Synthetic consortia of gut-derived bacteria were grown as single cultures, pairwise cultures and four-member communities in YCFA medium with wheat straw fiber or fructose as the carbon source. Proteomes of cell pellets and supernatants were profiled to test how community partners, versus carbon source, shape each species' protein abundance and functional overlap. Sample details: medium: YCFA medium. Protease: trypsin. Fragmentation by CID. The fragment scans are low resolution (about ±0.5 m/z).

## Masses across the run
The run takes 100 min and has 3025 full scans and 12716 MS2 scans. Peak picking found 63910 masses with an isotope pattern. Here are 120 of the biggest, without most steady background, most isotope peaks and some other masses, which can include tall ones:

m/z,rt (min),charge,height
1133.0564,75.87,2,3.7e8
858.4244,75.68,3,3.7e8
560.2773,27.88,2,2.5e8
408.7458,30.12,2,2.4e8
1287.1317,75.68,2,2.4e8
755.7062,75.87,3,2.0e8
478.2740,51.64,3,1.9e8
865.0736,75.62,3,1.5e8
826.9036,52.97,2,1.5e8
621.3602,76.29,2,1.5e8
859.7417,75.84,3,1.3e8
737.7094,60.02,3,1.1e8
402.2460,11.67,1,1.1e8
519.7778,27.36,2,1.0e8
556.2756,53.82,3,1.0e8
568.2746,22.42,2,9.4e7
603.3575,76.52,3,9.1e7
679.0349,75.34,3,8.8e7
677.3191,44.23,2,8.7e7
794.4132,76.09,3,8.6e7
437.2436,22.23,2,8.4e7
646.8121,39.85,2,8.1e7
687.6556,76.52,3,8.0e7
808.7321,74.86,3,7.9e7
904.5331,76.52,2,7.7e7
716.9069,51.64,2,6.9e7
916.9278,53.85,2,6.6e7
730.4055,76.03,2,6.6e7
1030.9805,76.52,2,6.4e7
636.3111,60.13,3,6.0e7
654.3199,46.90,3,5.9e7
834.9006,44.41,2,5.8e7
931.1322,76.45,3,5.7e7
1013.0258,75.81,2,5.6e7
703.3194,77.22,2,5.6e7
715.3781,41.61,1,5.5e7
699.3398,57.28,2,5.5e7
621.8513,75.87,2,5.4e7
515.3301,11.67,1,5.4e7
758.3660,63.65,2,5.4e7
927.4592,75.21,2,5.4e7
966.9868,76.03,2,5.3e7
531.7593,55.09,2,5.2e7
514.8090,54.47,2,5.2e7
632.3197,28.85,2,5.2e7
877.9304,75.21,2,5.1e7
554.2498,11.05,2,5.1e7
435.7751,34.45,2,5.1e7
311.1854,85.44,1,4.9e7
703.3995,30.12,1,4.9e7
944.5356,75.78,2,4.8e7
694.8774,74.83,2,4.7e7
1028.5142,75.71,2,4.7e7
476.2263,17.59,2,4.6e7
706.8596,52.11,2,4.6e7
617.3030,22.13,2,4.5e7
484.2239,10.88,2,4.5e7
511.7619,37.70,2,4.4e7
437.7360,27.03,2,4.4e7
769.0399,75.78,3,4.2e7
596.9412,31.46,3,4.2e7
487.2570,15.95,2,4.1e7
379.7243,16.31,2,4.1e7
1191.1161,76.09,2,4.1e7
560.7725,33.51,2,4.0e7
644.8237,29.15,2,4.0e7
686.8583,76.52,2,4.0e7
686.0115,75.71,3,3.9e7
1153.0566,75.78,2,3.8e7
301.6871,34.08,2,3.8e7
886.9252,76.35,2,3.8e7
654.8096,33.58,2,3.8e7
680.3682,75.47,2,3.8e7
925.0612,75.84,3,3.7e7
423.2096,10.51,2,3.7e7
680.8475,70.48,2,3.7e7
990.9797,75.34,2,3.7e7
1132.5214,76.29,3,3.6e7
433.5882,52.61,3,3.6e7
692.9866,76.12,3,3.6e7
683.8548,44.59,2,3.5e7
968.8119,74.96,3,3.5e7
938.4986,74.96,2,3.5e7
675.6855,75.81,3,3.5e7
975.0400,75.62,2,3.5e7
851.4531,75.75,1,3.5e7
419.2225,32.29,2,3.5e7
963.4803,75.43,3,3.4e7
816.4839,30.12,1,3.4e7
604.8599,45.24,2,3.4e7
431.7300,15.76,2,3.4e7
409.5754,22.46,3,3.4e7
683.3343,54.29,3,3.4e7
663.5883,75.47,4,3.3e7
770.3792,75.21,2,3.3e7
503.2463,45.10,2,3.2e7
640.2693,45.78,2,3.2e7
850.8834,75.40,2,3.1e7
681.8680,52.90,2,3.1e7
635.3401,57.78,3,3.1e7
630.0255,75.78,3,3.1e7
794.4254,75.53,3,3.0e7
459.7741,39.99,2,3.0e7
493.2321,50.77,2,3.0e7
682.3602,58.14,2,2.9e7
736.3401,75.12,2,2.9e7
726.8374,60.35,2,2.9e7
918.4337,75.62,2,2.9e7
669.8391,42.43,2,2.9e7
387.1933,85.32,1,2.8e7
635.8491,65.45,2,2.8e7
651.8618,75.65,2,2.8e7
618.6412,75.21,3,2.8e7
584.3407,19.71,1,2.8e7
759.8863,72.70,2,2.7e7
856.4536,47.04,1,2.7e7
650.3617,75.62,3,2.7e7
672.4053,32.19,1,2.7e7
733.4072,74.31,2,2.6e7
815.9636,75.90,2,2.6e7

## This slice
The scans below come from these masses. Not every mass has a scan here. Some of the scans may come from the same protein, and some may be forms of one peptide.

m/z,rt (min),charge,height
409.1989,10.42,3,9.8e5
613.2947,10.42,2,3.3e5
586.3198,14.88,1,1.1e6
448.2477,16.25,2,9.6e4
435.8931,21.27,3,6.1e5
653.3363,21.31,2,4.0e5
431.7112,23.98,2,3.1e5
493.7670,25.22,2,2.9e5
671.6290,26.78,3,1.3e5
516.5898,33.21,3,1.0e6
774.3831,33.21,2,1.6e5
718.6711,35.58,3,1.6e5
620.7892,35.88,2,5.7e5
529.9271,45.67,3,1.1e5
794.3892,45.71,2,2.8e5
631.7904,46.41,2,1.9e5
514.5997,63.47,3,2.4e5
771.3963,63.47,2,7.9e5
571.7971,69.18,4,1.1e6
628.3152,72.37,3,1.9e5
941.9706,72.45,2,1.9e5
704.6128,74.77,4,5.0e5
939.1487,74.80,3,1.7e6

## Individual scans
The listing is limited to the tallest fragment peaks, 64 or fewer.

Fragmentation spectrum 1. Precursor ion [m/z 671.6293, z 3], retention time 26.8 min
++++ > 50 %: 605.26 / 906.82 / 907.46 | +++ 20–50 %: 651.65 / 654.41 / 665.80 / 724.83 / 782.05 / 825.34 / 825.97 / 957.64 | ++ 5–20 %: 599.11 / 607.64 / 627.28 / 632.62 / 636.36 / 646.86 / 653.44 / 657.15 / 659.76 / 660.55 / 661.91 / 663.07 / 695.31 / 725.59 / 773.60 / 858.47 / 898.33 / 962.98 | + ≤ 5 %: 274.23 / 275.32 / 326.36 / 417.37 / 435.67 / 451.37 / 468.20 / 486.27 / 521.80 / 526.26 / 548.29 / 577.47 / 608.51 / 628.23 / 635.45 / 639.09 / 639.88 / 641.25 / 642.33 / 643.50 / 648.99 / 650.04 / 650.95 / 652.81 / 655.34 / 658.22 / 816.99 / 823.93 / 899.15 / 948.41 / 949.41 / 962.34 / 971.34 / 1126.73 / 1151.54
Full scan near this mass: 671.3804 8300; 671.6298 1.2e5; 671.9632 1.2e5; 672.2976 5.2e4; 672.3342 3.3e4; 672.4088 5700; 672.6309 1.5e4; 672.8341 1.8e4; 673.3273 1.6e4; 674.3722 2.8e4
Proposed peptides:
1) VTYSNFSNETSENHNNR (0.99)
Protein: Long-chain acyl-CoA synthetase (SAMN02745229_02182, A0A1M5ZE16, Butyrivibrio fibrisolvens)
Marked peaks: 451.37 b4 | 486.27 y8++ | 548.29 b5-NH3 | 605.26 y15+++ | 651.65 y11++ | 654.41 y5 | 655.34 y5 13C | 665.80 precursor-H2O+++ | 695.31 b6-NH3 | 724.83 y12++ | 782.05 y13++ | 825.34 y14++ | 898.33 y15-NH3++ or y15-H2O++ | 906.82 y15++ | 957.64 y16++ | 971.34 y8

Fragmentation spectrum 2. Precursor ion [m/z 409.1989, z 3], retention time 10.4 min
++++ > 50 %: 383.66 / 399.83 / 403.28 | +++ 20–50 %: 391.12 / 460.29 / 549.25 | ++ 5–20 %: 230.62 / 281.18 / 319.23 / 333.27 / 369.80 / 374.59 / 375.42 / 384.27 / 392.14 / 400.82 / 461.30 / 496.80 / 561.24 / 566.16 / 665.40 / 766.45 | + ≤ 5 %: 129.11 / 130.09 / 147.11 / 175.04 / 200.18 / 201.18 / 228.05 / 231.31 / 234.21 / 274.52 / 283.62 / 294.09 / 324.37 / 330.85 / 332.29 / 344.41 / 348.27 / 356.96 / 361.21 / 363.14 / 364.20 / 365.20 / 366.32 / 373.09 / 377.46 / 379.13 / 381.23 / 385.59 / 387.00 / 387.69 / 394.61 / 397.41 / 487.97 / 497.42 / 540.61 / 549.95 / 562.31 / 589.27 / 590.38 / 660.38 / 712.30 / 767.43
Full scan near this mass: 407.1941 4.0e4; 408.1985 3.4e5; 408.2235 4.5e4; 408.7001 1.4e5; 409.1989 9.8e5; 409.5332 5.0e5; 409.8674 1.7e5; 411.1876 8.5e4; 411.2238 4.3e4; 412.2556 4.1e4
Proposed peptides:
1) GANHGEVTPESK (0.99)
Protein: Ig-like domain (Group 3) (SAMN02745229_03264, A0A1M6C3D4, Butyrivibrio fibrisolvens)
Marked peaks: 147.11 y1 | 230.62 y4++ | 234.21 y2 | 281.18 y5++ | 330.85 y6++ | 333.27 b7++ | 383.66 b8++ | 403.28 precursor-H2O+++ | 460.29 y4 | 461.30 y4 13C | 496.80 b10++ | 549.25 y10++ or b6-NH3 | 561.24 y5 | 562.31 y5 13C | 566.16 b6 | 665.40 b7 | 766.45 b8 | 767.43 b8 13C

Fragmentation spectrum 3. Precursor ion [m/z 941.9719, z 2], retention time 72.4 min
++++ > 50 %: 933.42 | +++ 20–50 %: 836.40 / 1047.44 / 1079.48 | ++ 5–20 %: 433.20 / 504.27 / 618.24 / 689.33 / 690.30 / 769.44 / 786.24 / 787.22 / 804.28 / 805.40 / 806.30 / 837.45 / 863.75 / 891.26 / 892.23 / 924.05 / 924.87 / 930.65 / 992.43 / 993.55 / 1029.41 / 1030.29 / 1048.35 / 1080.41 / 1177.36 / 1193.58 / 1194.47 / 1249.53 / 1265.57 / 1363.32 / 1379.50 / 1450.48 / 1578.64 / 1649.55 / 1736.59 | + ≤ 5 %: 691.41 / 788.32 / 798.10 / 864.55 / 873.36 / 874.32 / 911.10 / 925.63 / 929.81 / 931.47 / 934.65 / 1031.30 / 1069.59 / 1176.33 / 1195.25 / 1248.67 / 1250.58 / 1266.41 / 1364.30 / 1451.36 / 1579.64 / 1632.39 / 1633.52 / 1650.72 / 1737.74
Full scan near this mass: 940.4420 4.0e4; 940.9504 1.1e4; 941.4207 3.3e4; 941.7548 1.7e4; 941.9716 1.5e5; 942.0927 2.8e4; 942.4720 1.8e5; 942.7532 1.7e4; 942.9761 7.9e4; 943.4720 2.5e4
Proposed peptides:
1) GVDFTNGISGVFANAQASK (0.99)
Protein: Cornifin (SPRR) family protein (SAMN02745229_03474, A0A1M6D9B6, Butyrivibrio fibrisolvens)
Marked peaks: 433.20 y4 | 504.27 y5 | 618.24 y6 | 689.33 y7 | 690.30 y7 13C | 786.24 b8-H2O | 787.22 b8-NH3 | 788.32 b8-NH3 13C | 804.28 b8 | 805.40 b8 13C | 806.30 y16++ | 836.40 y8 | 837.45 y8 13C | 863.75 y17++ | 873.36 b9-H2O | 891.26 b9 | 892.23 b9 13C | 933.42 precursor-H2O++ | 992.43 y10 | 993.55 y10 13C | 1029.41 b11-H2O | 1030.29 b11-H2O 13C | 1047.44 b11 | 1048.35 b11 13C | 1079.48 y11 | 1080.41 y11 13C | 1194.47 b12 | 1249.53 y13 | 1250.58 y13 13C | 1265.57 b13 | 1266.41 b13 13C | 1379.50 b14 | 1450.48 b15 | 1451.36 b15 13C | 1578.64 b16 | 1579.64 b16 13C | 1736.59 b18 | 1737.74 b18 13C

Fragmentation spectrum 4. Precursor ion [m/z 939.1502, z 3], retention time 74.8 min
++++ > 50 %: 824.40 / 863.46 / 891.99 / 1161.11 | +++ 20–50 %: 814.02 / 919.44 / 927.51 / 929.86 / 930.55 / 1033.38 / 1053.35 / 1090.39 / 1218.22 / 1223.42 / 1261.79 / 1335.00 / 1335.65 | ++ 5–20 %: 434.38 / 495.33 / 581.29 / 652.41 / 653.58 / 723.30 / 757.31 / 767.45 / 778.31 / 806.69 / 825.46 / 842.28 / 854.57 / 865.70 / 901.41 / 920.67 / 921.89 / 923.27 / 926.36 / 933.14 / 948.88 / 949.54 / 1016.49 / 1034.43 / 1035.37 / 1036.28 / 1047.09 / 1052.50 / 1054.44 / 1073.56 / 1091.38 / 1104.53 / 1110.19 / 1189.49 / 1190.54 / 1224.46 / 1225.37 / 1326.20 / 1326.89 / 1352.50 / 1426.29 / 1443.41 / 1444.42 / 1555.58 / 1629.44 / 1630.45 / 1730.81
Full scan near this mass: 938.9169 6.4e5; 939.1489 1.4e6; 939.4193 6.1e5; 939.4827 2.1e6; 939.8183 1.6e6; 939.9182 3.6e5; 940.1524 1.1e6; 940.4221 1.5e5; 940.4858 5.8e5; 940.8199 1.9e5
Proposed peptides:
1) INNDLSGTHDIYLVAVGNPVDLNSFK (0.90)
Protein: Cornifin (SPRR) family protein (SAMN02745229_03474, A0A1M6D9B6, Butyrivibrio fibrisolvens)
Marked peaks: 495.33 y4 | 723.30 y6 | 778.31 b14++ | 814.02 b15++ | 854.57 b16-H2O++ | 863.46 b16++ or y24+++ | 891.99 b17++ | 901.41 y8-H2O or y25+++ | 919.44 y8 | 933.14 precursor-H2O+++ | 948.88 b18++ | 1016.49 y9-NH3 | 1033.38 y9 | 1034.43 y9 13C | 1047.09 b20++ | 1073.56 y10-NH3 | 1090.39 y10 | 1091.38 y10 13C | 1104.53 b21++ | 1161.11 b22++ | 1189.49 y11 | 1190.54 y11 13C | 1218.22 b23++ | 1261.79 b24++ | 1326.20 b25-H2O++ | 1335.00 b25++ | 1555.58 b14 | 1730.81 y16-H2O

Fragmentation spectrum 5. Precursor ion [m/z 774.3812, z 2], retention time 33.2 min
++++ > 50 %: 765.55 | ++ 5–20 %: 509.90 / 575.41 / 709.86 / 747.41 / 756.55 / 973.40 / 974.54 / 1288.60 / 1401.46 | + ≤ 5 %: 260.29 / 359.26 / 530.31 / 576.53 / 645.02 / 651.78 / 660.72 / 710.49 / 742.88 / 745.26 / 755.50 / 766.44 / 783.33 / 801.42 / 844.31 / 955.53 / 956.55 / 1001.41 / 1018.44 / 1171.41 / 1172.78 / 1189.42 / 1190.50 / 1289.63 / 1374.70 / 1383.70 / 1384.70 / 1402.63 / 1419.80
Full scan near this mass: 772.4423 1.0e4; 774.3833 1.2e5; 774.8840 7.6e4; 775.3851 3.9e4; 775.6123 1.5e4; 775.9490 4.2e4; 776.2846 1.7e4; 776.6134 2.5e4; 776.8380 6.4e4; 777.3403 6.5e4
Proposed peptides:
1) EVSVDRDGDSEVLK (0.99)
Protein: Ig-like domain (Group 3) (SAMN02745229_03264, A0A1M6C3D4, Butyrivibrio fibrisolvens)
Marked peaks: 260.29 y2 | 359.26 y3 | 509.90 y9++ | 575.41 y5 | 576.53 y5 13C | 660.72 y12++ | 709.86 y13++ | 747.41 y7 | 765.55 precursor-H2O++ | 801.42 b7 | 955.53 b9-H2O | 973.40 b9 | 974.54 b9 13C | 1018.44 y9 | 1189.42 b11 | 1190.50 b11 13C | 1288.60 b12 | 1289.63 b12 13C | 1401.46 b13 | 1402.63 b13 13C

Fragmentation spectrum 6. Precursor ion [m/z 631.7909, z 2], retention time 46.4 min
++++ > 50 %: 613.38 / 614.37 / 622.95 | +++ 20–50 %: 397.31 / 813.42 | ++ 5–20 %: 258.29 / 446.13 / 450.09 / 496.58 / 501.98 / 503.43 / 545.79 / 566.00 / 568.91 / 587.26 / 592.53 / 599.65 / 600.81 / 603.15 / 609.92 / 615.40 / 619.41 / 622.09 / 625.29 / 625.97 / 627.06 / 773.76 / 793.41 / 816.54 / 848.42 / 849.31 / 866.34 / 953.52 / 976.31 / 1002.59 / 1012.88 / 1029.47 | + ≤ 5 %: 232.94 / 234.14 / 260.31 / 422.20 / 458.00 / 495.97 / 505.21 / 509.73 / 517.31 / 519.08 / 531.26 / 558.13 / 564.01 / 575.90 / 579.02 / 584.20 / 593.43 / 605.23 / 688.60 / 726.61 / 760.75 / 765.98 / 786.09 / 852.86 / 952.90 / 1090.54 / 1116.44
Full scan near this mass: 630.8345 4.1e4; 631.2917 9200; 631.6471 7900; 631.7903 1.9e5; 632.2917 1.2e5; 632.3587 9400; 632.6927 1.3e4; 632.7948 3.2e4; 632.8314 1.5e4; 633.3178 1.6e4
Proposed peptides:
1) DGNYSVMVYSK (0.99)
Protein: Ig-like domain (Group 3) (SAMN02745229_03264, A0A1M6C3D4, Butyrivibrio fibrisolvens)
Marked peaks: 234.14 y2 | 397.31 y3 | 422.20 a4 | 450.09 b4 | 519.08 b5-H2O | 545.79 y9++ | 619.41 b6-NH3 | 622.95 precursor-H2O++ | 627.06 y5 | 813.42 y7 | 848.42 b8-H2O | 866.34 b8 | 976.31 y8 | 1029.47 b9 | 1090.54 y9 | 1116.44 b10

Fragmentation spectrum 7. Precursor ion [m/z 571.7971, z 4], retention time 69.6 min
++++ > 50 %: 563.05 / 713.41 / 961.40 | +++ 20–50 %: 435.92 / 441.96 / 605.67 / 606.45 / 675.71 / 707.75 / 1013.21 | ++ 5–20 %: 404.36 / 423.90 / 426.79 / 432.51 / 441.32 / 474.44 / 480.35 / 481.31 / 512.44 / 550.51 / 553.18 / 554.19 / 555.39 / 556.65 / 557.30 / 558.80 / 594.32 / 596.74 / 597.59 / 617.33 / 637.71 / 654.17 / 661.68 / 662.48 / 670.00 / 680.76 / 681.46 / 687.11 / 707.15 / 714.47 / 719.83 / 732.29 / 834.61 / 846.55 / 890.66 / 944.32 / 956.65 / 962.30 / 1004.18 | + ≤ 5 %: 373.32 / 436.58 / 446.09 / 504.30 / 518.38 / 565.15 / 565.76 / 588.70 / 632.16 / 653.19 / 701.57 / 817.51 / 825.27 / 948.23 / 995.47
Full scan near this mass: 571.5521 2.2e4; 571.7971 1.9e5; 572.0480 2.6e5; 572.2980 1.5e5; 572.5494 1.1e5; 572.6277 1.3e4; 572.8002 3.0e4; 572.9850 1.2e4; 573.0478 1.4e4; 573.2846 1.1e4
Proposed peptides: unidentified

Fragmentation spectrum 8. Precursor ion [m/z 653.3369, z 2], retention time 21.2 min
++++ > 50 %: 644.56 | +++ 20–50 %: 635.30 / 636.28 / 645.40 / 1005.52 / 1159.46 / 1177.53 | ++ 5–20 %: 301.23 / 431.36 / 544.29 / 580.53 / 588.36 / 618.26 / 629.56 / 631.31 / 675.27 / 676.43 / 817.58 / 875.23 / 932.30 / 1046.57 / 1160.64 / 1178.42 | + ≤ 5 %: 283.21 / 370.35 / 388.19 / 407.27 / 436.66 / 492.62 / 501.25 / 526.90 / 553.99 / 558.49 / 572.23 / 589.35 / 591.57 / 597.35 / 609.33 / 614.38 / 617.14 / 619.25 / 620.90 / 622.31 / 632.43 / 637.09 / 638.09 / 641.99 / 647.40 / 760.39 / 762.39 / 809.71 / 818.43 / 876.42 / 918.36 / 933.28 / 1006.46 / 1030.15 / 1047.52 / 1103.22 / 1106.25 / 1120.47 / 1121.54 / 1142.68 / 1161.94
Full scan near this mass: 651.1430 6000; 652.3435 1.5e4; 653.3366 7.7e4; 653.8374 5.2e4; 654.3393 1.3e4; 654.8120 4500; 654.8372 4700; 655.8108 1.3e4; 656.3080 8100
Proposed peptides:
1) KGDSTGESLGNIK (0.99)
Protein: Cornifin (SPRR) family protein (SAMN02745229_03474, A0A1M6D9B6, Butyrivibrio fibrisolvens)
Marked peaks: 283.21 b3-H2O | 301.23 b3 | 388.19 b4 | 431.36 y4 | 544.29 y5 | 580.53 b12++ or y12-H2O++ | 614.38 y6-NH3 | 631.31 y6 | 632.43 y6 13C | 644.56 precursor-H2O++ | 675.27 b7 | 676.43 b7 13C | 760.39 y7 | 762.39 b8 | 817.58 y8 | 818.43 y8 13C | 875.23 b9 | 876.42 b9 13C | 918.36 y9 | 932.30 b10 | 933.28 b10 13C | 1005.52 y10 | 1006.46 y10 13C | 1046.57 b11 | 1047.52 b11 13C | 1120.47 y11 | 1121.54 y11 13C | 1159.46 b12 | 1160.64 b12 13C | 1177.53 y12 | 1178.42 y12 13C

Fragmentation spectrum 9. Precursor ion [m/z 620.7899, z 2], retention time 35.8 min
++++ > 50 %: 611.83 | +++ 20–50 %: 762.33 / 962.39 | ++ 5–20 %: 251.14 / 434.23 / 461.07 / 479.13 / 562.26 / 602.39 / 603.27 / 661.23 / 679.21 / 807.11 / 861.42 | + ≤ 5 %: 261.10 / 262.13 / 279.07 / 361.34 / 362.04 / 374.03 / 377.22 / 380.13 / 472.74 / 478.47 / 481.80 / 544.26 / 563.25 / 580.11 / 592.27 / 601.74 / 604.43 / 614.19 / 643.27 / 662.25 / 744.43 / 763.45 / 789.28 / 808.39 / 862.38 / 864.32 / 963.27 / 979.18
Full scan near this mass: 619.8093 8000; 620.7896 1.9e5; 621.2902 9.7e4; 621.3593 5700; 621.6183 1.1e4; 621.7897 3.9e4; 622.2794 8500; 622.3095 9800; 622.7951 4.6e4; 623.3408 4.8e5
Proposed peptides:
1) DYTVTVQGDDK (0.99)
Protein: Ig-like domain (Group 3) (SAMN02745229_03264, A0A1M6C3D4, Butyrivibrio fibrisolvens)
Marked peaks: 251.14 a2 | 279.07 b2 | 362.04 b3-H2O | 380.13 b3 | 434.23 y4 | 461.07 b4-H2O | 479.13 b4 | 481.80 y9++ | 562.26 y5 | 563.25 y5 13C | 580.11 b5 | 611.83 precursor-H2O++ | 643.27 y6-H2O | 661.23 y6 | 662.25 y6 13C | 679.21 b6 | 762.33 y7 | 763.45 y7 13C | 789.28 b7-H2O | 861.42 y8 | 862.38 y8 13C | 864.32 b8 | 962.39 y9 | 963.27 y9 13C

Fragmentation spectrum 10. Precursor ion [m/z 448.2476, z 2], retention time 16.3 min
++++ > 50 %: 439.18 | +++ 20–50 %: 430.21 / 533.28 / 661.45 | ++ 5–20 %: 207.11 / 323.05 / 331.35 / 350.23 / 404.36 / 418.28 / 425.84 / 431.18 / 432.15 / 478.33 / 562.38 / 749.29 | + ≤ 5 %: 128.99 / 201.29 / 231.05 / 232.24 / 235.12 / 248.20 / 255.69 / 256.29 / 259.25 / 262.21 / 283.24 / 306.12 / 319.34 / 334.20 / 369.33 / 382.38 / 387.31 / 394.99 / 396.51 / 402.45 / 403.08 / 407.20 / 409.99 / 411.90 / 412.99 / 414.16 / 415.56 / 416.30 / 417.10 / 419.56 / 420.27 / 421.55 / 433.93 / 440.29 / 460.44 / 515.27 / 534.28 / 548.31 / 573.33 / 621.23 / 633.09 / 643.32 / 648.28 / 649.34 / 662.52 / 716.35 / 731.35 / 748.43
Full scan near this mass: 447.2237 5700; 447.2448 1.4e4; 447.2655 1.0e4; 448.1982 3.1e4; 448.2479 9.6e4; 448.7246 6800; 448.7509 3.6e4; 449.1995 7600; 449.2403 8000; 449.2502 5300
Proposed peptides:
1) SFKDVATK (0.99)
Protein: Cornifin (SPRR) family protein (SAMN02745229_03474, A0A1M6D9B6, Butyrivibrio fibrisolvens)
Marked peaks: 207.11 a2 | 235.12 b2 | 248.20 y2 | 319.34 y3 | 331.35 y6++ | 418.28 y4 | 439.18 precursor-H2O++ | 478.33 b4 | 515.27 y5-H2O | 533.28 y5 | 534.28 y5 13C | 648.28 b6 | 649.34 b6 13C | 661.45 y6 | 662.52 y6 13C | 731.35 b7-H2O

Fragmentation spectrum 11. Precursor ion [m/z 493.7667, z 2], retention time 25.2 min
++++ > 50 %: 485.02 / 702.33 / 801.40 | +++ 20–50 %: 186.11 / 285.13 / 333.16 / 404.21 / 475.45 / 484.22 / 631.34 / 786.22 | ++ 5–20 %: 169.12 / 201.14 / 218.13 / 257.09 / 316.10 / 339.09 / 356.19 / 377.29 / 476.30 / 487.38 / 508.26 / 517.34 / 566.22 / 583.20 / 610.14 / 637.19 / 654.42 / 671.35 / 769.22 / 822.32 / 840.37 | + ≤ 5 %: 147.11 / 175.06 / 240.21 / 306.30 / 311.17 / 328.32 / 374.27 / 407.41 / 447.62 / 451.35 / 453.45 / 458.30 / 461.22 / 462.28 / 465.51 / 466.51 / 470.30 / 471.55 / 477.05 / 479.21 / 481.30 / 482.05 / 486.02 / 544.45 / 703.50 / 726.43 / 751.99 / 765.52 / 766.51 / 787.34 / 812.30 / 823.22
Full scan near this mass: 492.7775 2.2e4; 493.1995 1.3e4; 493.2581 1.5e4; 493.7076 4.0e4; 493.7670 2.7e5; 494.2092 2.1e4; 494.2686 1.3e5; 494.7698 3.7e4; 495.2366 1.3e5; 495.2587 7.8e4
Proposed peptides:
1) ANVANIADAK (0.99)
Protein: Electron transfer flavoprotein alpha subunit (SAMN02745229_03518, A0A1M6DFY9, Butyrivibrio fibrisolvens)
Marked peaks: 147.11 y1 | 169.12 b2-NH3 | 186.11 b2 | 201.14 y2-NH3 | 218.13 y2 | 257.09 a3 | 285.13 b3 | 333.16 y3 | 339.09 b4-NH3 | 356.19 b4 | 404.21 y4 | 470.30 b5 | 485.02 precursor-H2O++ | 517.34 y5 | 566.22 b6-NH3 | 583.20 b6 | 631.34 y6 | 654.42 b7 | 702.33 y7 | 703.50 y7 13C | 769.22 b8 | 801.40 y8 | 822.32 b9-H2O | 823.22 b9-H2O 13C | 840.37 b9

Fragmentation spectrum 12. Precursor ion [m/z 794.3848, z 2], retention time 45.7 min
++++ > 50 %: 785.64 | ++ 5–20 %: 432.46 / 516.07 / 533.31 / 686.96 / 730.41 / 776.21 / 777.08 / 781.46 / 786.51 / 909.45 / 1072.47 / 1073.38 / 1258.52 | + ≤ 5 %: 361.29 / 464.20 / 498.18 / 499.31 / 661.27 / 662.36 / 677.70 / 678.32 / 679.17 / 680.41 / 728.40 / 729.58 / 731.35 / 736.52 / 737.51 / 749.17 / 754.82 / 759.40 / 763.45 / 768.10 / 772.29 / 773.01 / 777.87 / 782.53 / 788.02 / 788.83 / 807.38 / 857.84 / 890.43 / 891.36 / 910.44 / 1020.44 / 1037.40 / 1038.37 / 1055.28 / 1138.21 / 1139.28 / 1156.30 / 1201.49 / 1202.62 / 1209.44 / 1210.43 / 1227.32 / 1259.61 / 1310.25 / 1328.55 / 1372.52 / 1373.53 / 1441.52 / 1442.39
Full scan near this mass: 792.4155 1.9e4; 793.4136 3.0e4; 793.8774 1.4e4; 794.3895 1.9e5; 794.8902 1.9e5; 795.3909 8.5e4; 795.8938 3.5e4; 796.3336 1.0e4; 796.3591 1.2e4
Proposed peptides:
1) NTNGEYQTFTATLK (0.99)
Protein: Cornifin (SPRR) family protein (SAMN02745229_03474, A0A1M6D9B6, Butyrivibrio fibrisolvens)
Marked peaks: 361.29 y3 | 432.46 y4 | 499.31 b5-NH3 | 516.07 b5 | 533.31 y5 | 661.27 b6-H2O | 679.17 b6 | 680.41 y6 | 686.96 y12++ | 737.51 y13++ | 763.45 y7-H2O | 781.46 y7 | 782.53 y7 13C | 785.64 precursor-H2O++ | 909.45 y8 | 910.44 y8 13C | 1038.37 b9-NH3 | 1055.28 b9 | 1072.47 y9 | 1073.38 y9 13C | 1139.28 b10-NH3 | 1156.30 b10 | 1201.49 y10 | 1202.62 y10 13C | 1209.44 b11-H2O | 1210.43 b11-NH3 | 1258.52 y11 | 1259.61 y11 13C | 1372.52 y12 | 1373.53 y12 13C

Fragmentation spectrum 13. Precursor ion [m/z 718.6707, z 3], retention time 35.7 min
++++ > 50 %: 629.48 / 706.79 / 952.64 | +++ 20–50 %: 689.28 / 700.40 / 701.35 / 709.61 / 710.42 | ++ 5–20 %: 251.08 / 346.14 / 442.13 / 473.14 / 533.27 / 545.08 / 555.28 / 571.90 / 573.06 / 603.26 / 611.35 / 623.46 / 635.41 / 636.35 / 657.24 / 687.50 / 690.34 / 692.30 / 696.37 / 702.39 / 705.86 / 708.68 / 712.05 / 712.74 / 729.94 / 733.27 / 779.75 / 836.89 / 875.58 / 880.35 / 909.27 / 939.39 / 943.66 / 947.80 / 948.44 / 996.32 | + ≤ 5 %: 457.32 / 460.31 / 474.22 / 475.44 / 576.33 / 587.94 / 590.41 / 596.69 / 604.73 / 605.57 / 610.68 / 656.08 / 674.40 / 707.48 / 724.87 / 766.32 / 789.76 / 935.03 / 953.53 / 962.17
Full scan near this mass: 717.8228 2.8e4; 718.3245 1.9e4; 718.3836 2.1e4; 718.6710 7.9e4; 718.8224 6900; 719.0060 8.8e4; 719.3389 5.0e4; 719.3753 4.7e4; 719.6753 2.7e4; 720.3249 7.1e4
Proposed peptides:
1) YSSGSDVNSHSASSVINSDIK (0.99)
Protein: Long-chain acyl-CoA synthetase (SAMN02745229_02182, A0A1M5ZE16, Butyrivibrio fibrisolvens)
Marked peaks: 251.08 b2 | 576.33 y5 | 629.48 y12++ | 635.41 y19+++ | 689.28 y6 | 690.34 y6 13C | 696.37 b7 | 712.74 precursor-H2O+++ | 729.94 y14++ | 733.27 b15++ | 836.89 y16++ | 875.58 y8 | 880.35 y17++ or b9-NH3 | 909.27 y18++ | 943.66 y19-H2O++ | 947.80 b19++ | 952.64 y19++

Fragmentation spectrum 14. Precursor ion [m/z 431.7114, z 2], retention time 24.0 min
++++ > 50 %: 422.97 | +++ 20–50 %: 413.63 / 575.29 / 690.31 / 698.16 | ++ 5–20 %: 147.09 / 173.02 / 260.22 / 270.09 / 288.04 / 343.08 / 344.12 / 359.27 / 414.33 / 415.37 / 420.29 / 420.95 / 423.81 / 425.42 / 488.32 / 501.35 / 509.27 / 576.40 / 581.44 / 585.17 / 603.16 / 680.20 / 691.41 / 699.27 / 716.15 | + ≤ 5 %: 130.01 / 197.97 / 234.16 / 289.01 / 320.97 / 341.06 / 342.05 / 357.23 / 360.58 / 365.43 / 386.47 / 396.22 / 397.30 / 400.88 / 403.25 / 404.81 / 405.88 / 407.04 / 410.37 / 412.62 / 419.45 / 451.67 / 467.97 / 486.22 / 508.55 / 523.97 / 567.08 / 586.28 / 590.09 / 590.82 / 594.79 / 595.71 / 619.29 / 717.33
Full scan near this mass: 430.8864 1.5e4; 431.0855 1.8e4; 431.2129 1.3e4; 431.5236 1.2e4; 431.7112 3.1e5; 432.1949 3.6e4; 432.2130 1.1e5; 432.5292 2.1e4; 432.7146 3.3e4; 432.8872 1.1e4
Relative to scan 5, this peptide measures about 685.34 Da lighter. The peaks in common include scan 5's y2, y3 and y5. Shifted by that mass: scan 5's b9 to 288.04 (b3 here), b12 to 603.16 (b6 here), b13 to 716.15 (b7 here).
Proposed peptides:
1) DGDSEVLK (0.95)
Protein: Ig-like domain (Group 3) (SAMN02745229_03264, A0A1M6C3D4, Butyrivibrio fibrisolvens)
Marked peaks: 130.01 y1-NH3 | 147.09 y1 | 173.02 b2 | 260.22 y2 | 270.09 b3-H2O | 288.04 b3 | 359.27 y3 | 422.97 precursor-H2O++ | 488.32 y4 | 575.29 y5 | 576.40 y5 13C | 585.17 b6-H2O | 586.28 b6-H2O 13C | 603.16 b6 | 690.31 y6 | 691.41 y6 13C | 698.16 b7-H2O | 699.27 b7-H2O 13C | 716.15 b7 | 717.33 b7 13C

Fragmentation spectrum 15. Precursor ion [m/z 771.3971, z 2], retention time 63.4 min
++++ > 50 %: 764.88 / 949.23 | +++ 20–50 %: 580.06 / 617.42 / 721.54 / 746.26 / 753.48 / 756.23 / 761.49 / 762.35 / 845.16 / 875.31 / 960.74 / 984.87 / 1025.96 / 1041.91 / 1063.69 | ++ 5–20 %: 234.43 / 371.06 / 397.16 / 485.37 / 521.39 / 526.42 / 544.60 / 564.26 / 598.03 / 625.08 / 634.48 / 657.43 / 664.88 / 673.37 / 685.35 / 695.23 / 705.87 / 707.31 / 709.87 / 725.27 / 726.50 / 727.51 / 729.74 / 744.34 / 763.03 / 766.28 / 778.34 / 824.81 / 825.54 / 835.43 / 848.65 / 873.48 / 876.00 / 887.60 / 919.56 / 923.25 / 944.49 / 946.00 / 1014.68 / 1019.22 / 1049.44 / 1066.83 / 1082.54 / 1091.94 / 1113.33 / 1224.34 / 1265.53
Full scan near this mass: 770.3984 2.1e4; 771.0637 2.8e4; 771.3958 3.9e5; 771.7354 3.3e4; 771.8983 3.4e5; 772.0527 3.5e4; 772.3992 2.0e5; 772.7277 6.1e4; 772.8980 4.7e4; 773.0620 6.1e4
Proposed peptides:
1) YGYTIVVEDLAGNK (0.90)
Protein: Ig-like domain (Group 3) (SAMN02745229_03264, A0A1M6C3D4, Butyrivibrio fibrisolvens)
Marked peaks: 371.06 y4-H2O | 580.06 b5-H2O or y11++ | 598.03 b5 | 617.42 y6 | 746.26 y7 | 762.35 precursor-H2O++ | 778.34 b7-H2O | 845.16 y8 | 944.49 y9 | 1224.34 b11

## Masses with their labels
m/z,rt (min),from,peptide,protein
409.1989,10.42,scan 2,GANHGEVTPESK,Ig-like domain (Group 3) (A0A1M6C3D4)
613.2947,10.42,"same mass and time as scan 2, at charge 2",GANHGEVTPESK,Ig-like domain (Group 3) (A0A1M6C3D4)
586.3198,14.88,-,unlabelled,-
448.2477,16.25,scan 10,SFKDVATK,Cornifin (SPRR) family protein (A0A1M6D9B6)
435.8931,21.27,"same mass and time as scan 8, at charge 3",KGDSTGESLGNIK,Cornifin (SPRR) family protein (A0A1M6D9B6)
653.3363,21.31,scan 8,KGDSTGESLGNIK,Cornifin (SPRR) family protein (A0A1M6D9B6)
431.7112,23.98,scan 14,DGDSEVLK,Ig-like domain (Group 3) (A0A1M6C3D4)
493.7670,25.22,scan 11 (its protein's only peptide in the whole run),ANVANIADAK,Electron transfer flavoprotein alpha subunit (A0A1M6DFY9) (rests on one peptide)
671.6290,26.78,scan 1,VTYSNFSNETSENHNNR,Long-chain acyl-CoA synthetase (A0A1M5ZE16)
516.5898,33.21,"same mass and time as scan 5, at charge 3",EVSVDRDGDSEVLK,Ig-like domain (Group 3) (A0A1M6C3D4)
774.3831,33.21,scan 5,EVSVDRDGDSEVLK,Ig-like domain (Group 3) (A0A1M6C3D4)
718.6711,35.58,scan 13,YSSGSDVNSHSASSVINSDIK,Long-chain acyl-CoA synthetase (A0A1M5ZE16)
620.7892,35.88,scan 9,DYTVTVQGDDK,Ig-like domain (Group 3) (A0A1M6C3D4)
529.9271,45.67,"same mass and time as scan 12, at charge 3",NTNGEYQTFTATLK,Cornifin (SPRR) family protein (A0A1M6D9B6)
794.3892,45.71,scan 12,NTNGEYQTFTATLK,Cornifin (SPRR) family protein (A0A1M6D9B6)
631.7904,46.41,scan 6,DGNYSVMVYSK,Ig-like domain (Group 3) (A0A1M6C3D4)
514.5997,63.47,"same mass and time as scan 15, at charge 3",YGYTIVVEDLAGNK,Ig-like domain (Group 3) (A0A1M6C3D4)
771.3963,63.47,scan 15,YGYTIVVEDLAGNK,Ig-like domain (Group 3) (A0A1M6C3D4)
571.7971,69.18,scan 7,unlabelled,-
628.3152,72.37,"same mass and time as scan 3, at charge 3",GVDFTNGISGVFANAQASK,Cornifin (SPRR) family protein (A0A1M6D9B6)
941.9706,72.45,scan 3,GVDFTNGISGVFANAQASK,Cornifin (SPRR) family protein (A0A1M6D9B6)
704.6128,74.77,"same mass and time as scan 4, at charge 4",INNDLSGTHDIYLVAVGNPVDLNSFK,Cornifin (SPRR) family protein (A0A1M6D9B6)
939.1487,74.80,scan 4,INNDLSGTHDIYLVAVGNPVDLNSFK,Cornifin (SPRR) family protein (A0A1M6D9B6)

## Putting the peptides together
- Scans 1 and 13: 2 peptides of Long-chain acyl-CoA synthetase (SAMN02745229_02182, A0A1M5ZE16, Butyrivibrio fibrisolvens). These scans cover residues 158-178 and 183-199 of its 570 residues.
- Scans 2, 5, 6, 9, 14 and 15: 6 peptides of Ig-like domain (Group 3) (SAMN02745229_03264, A0A1M6C3D4, Butyrivibrio fibrisolvens). These scans cover residues 1010-1023, 1078-1089, 1178-1191, 1195-1205 and 1222-1232 of its 1418 residues.
- Scans 3, 4, 8, 10 and 12: 5 peptides of Cornifin (SPRR) family protein (SAMN02745229_03474, A0A1M6D9B6, Butyrivibrio fibrisolvens). These scans cover residues 98-110, 113-126, 220-238 and 264-297 of its 602 residues.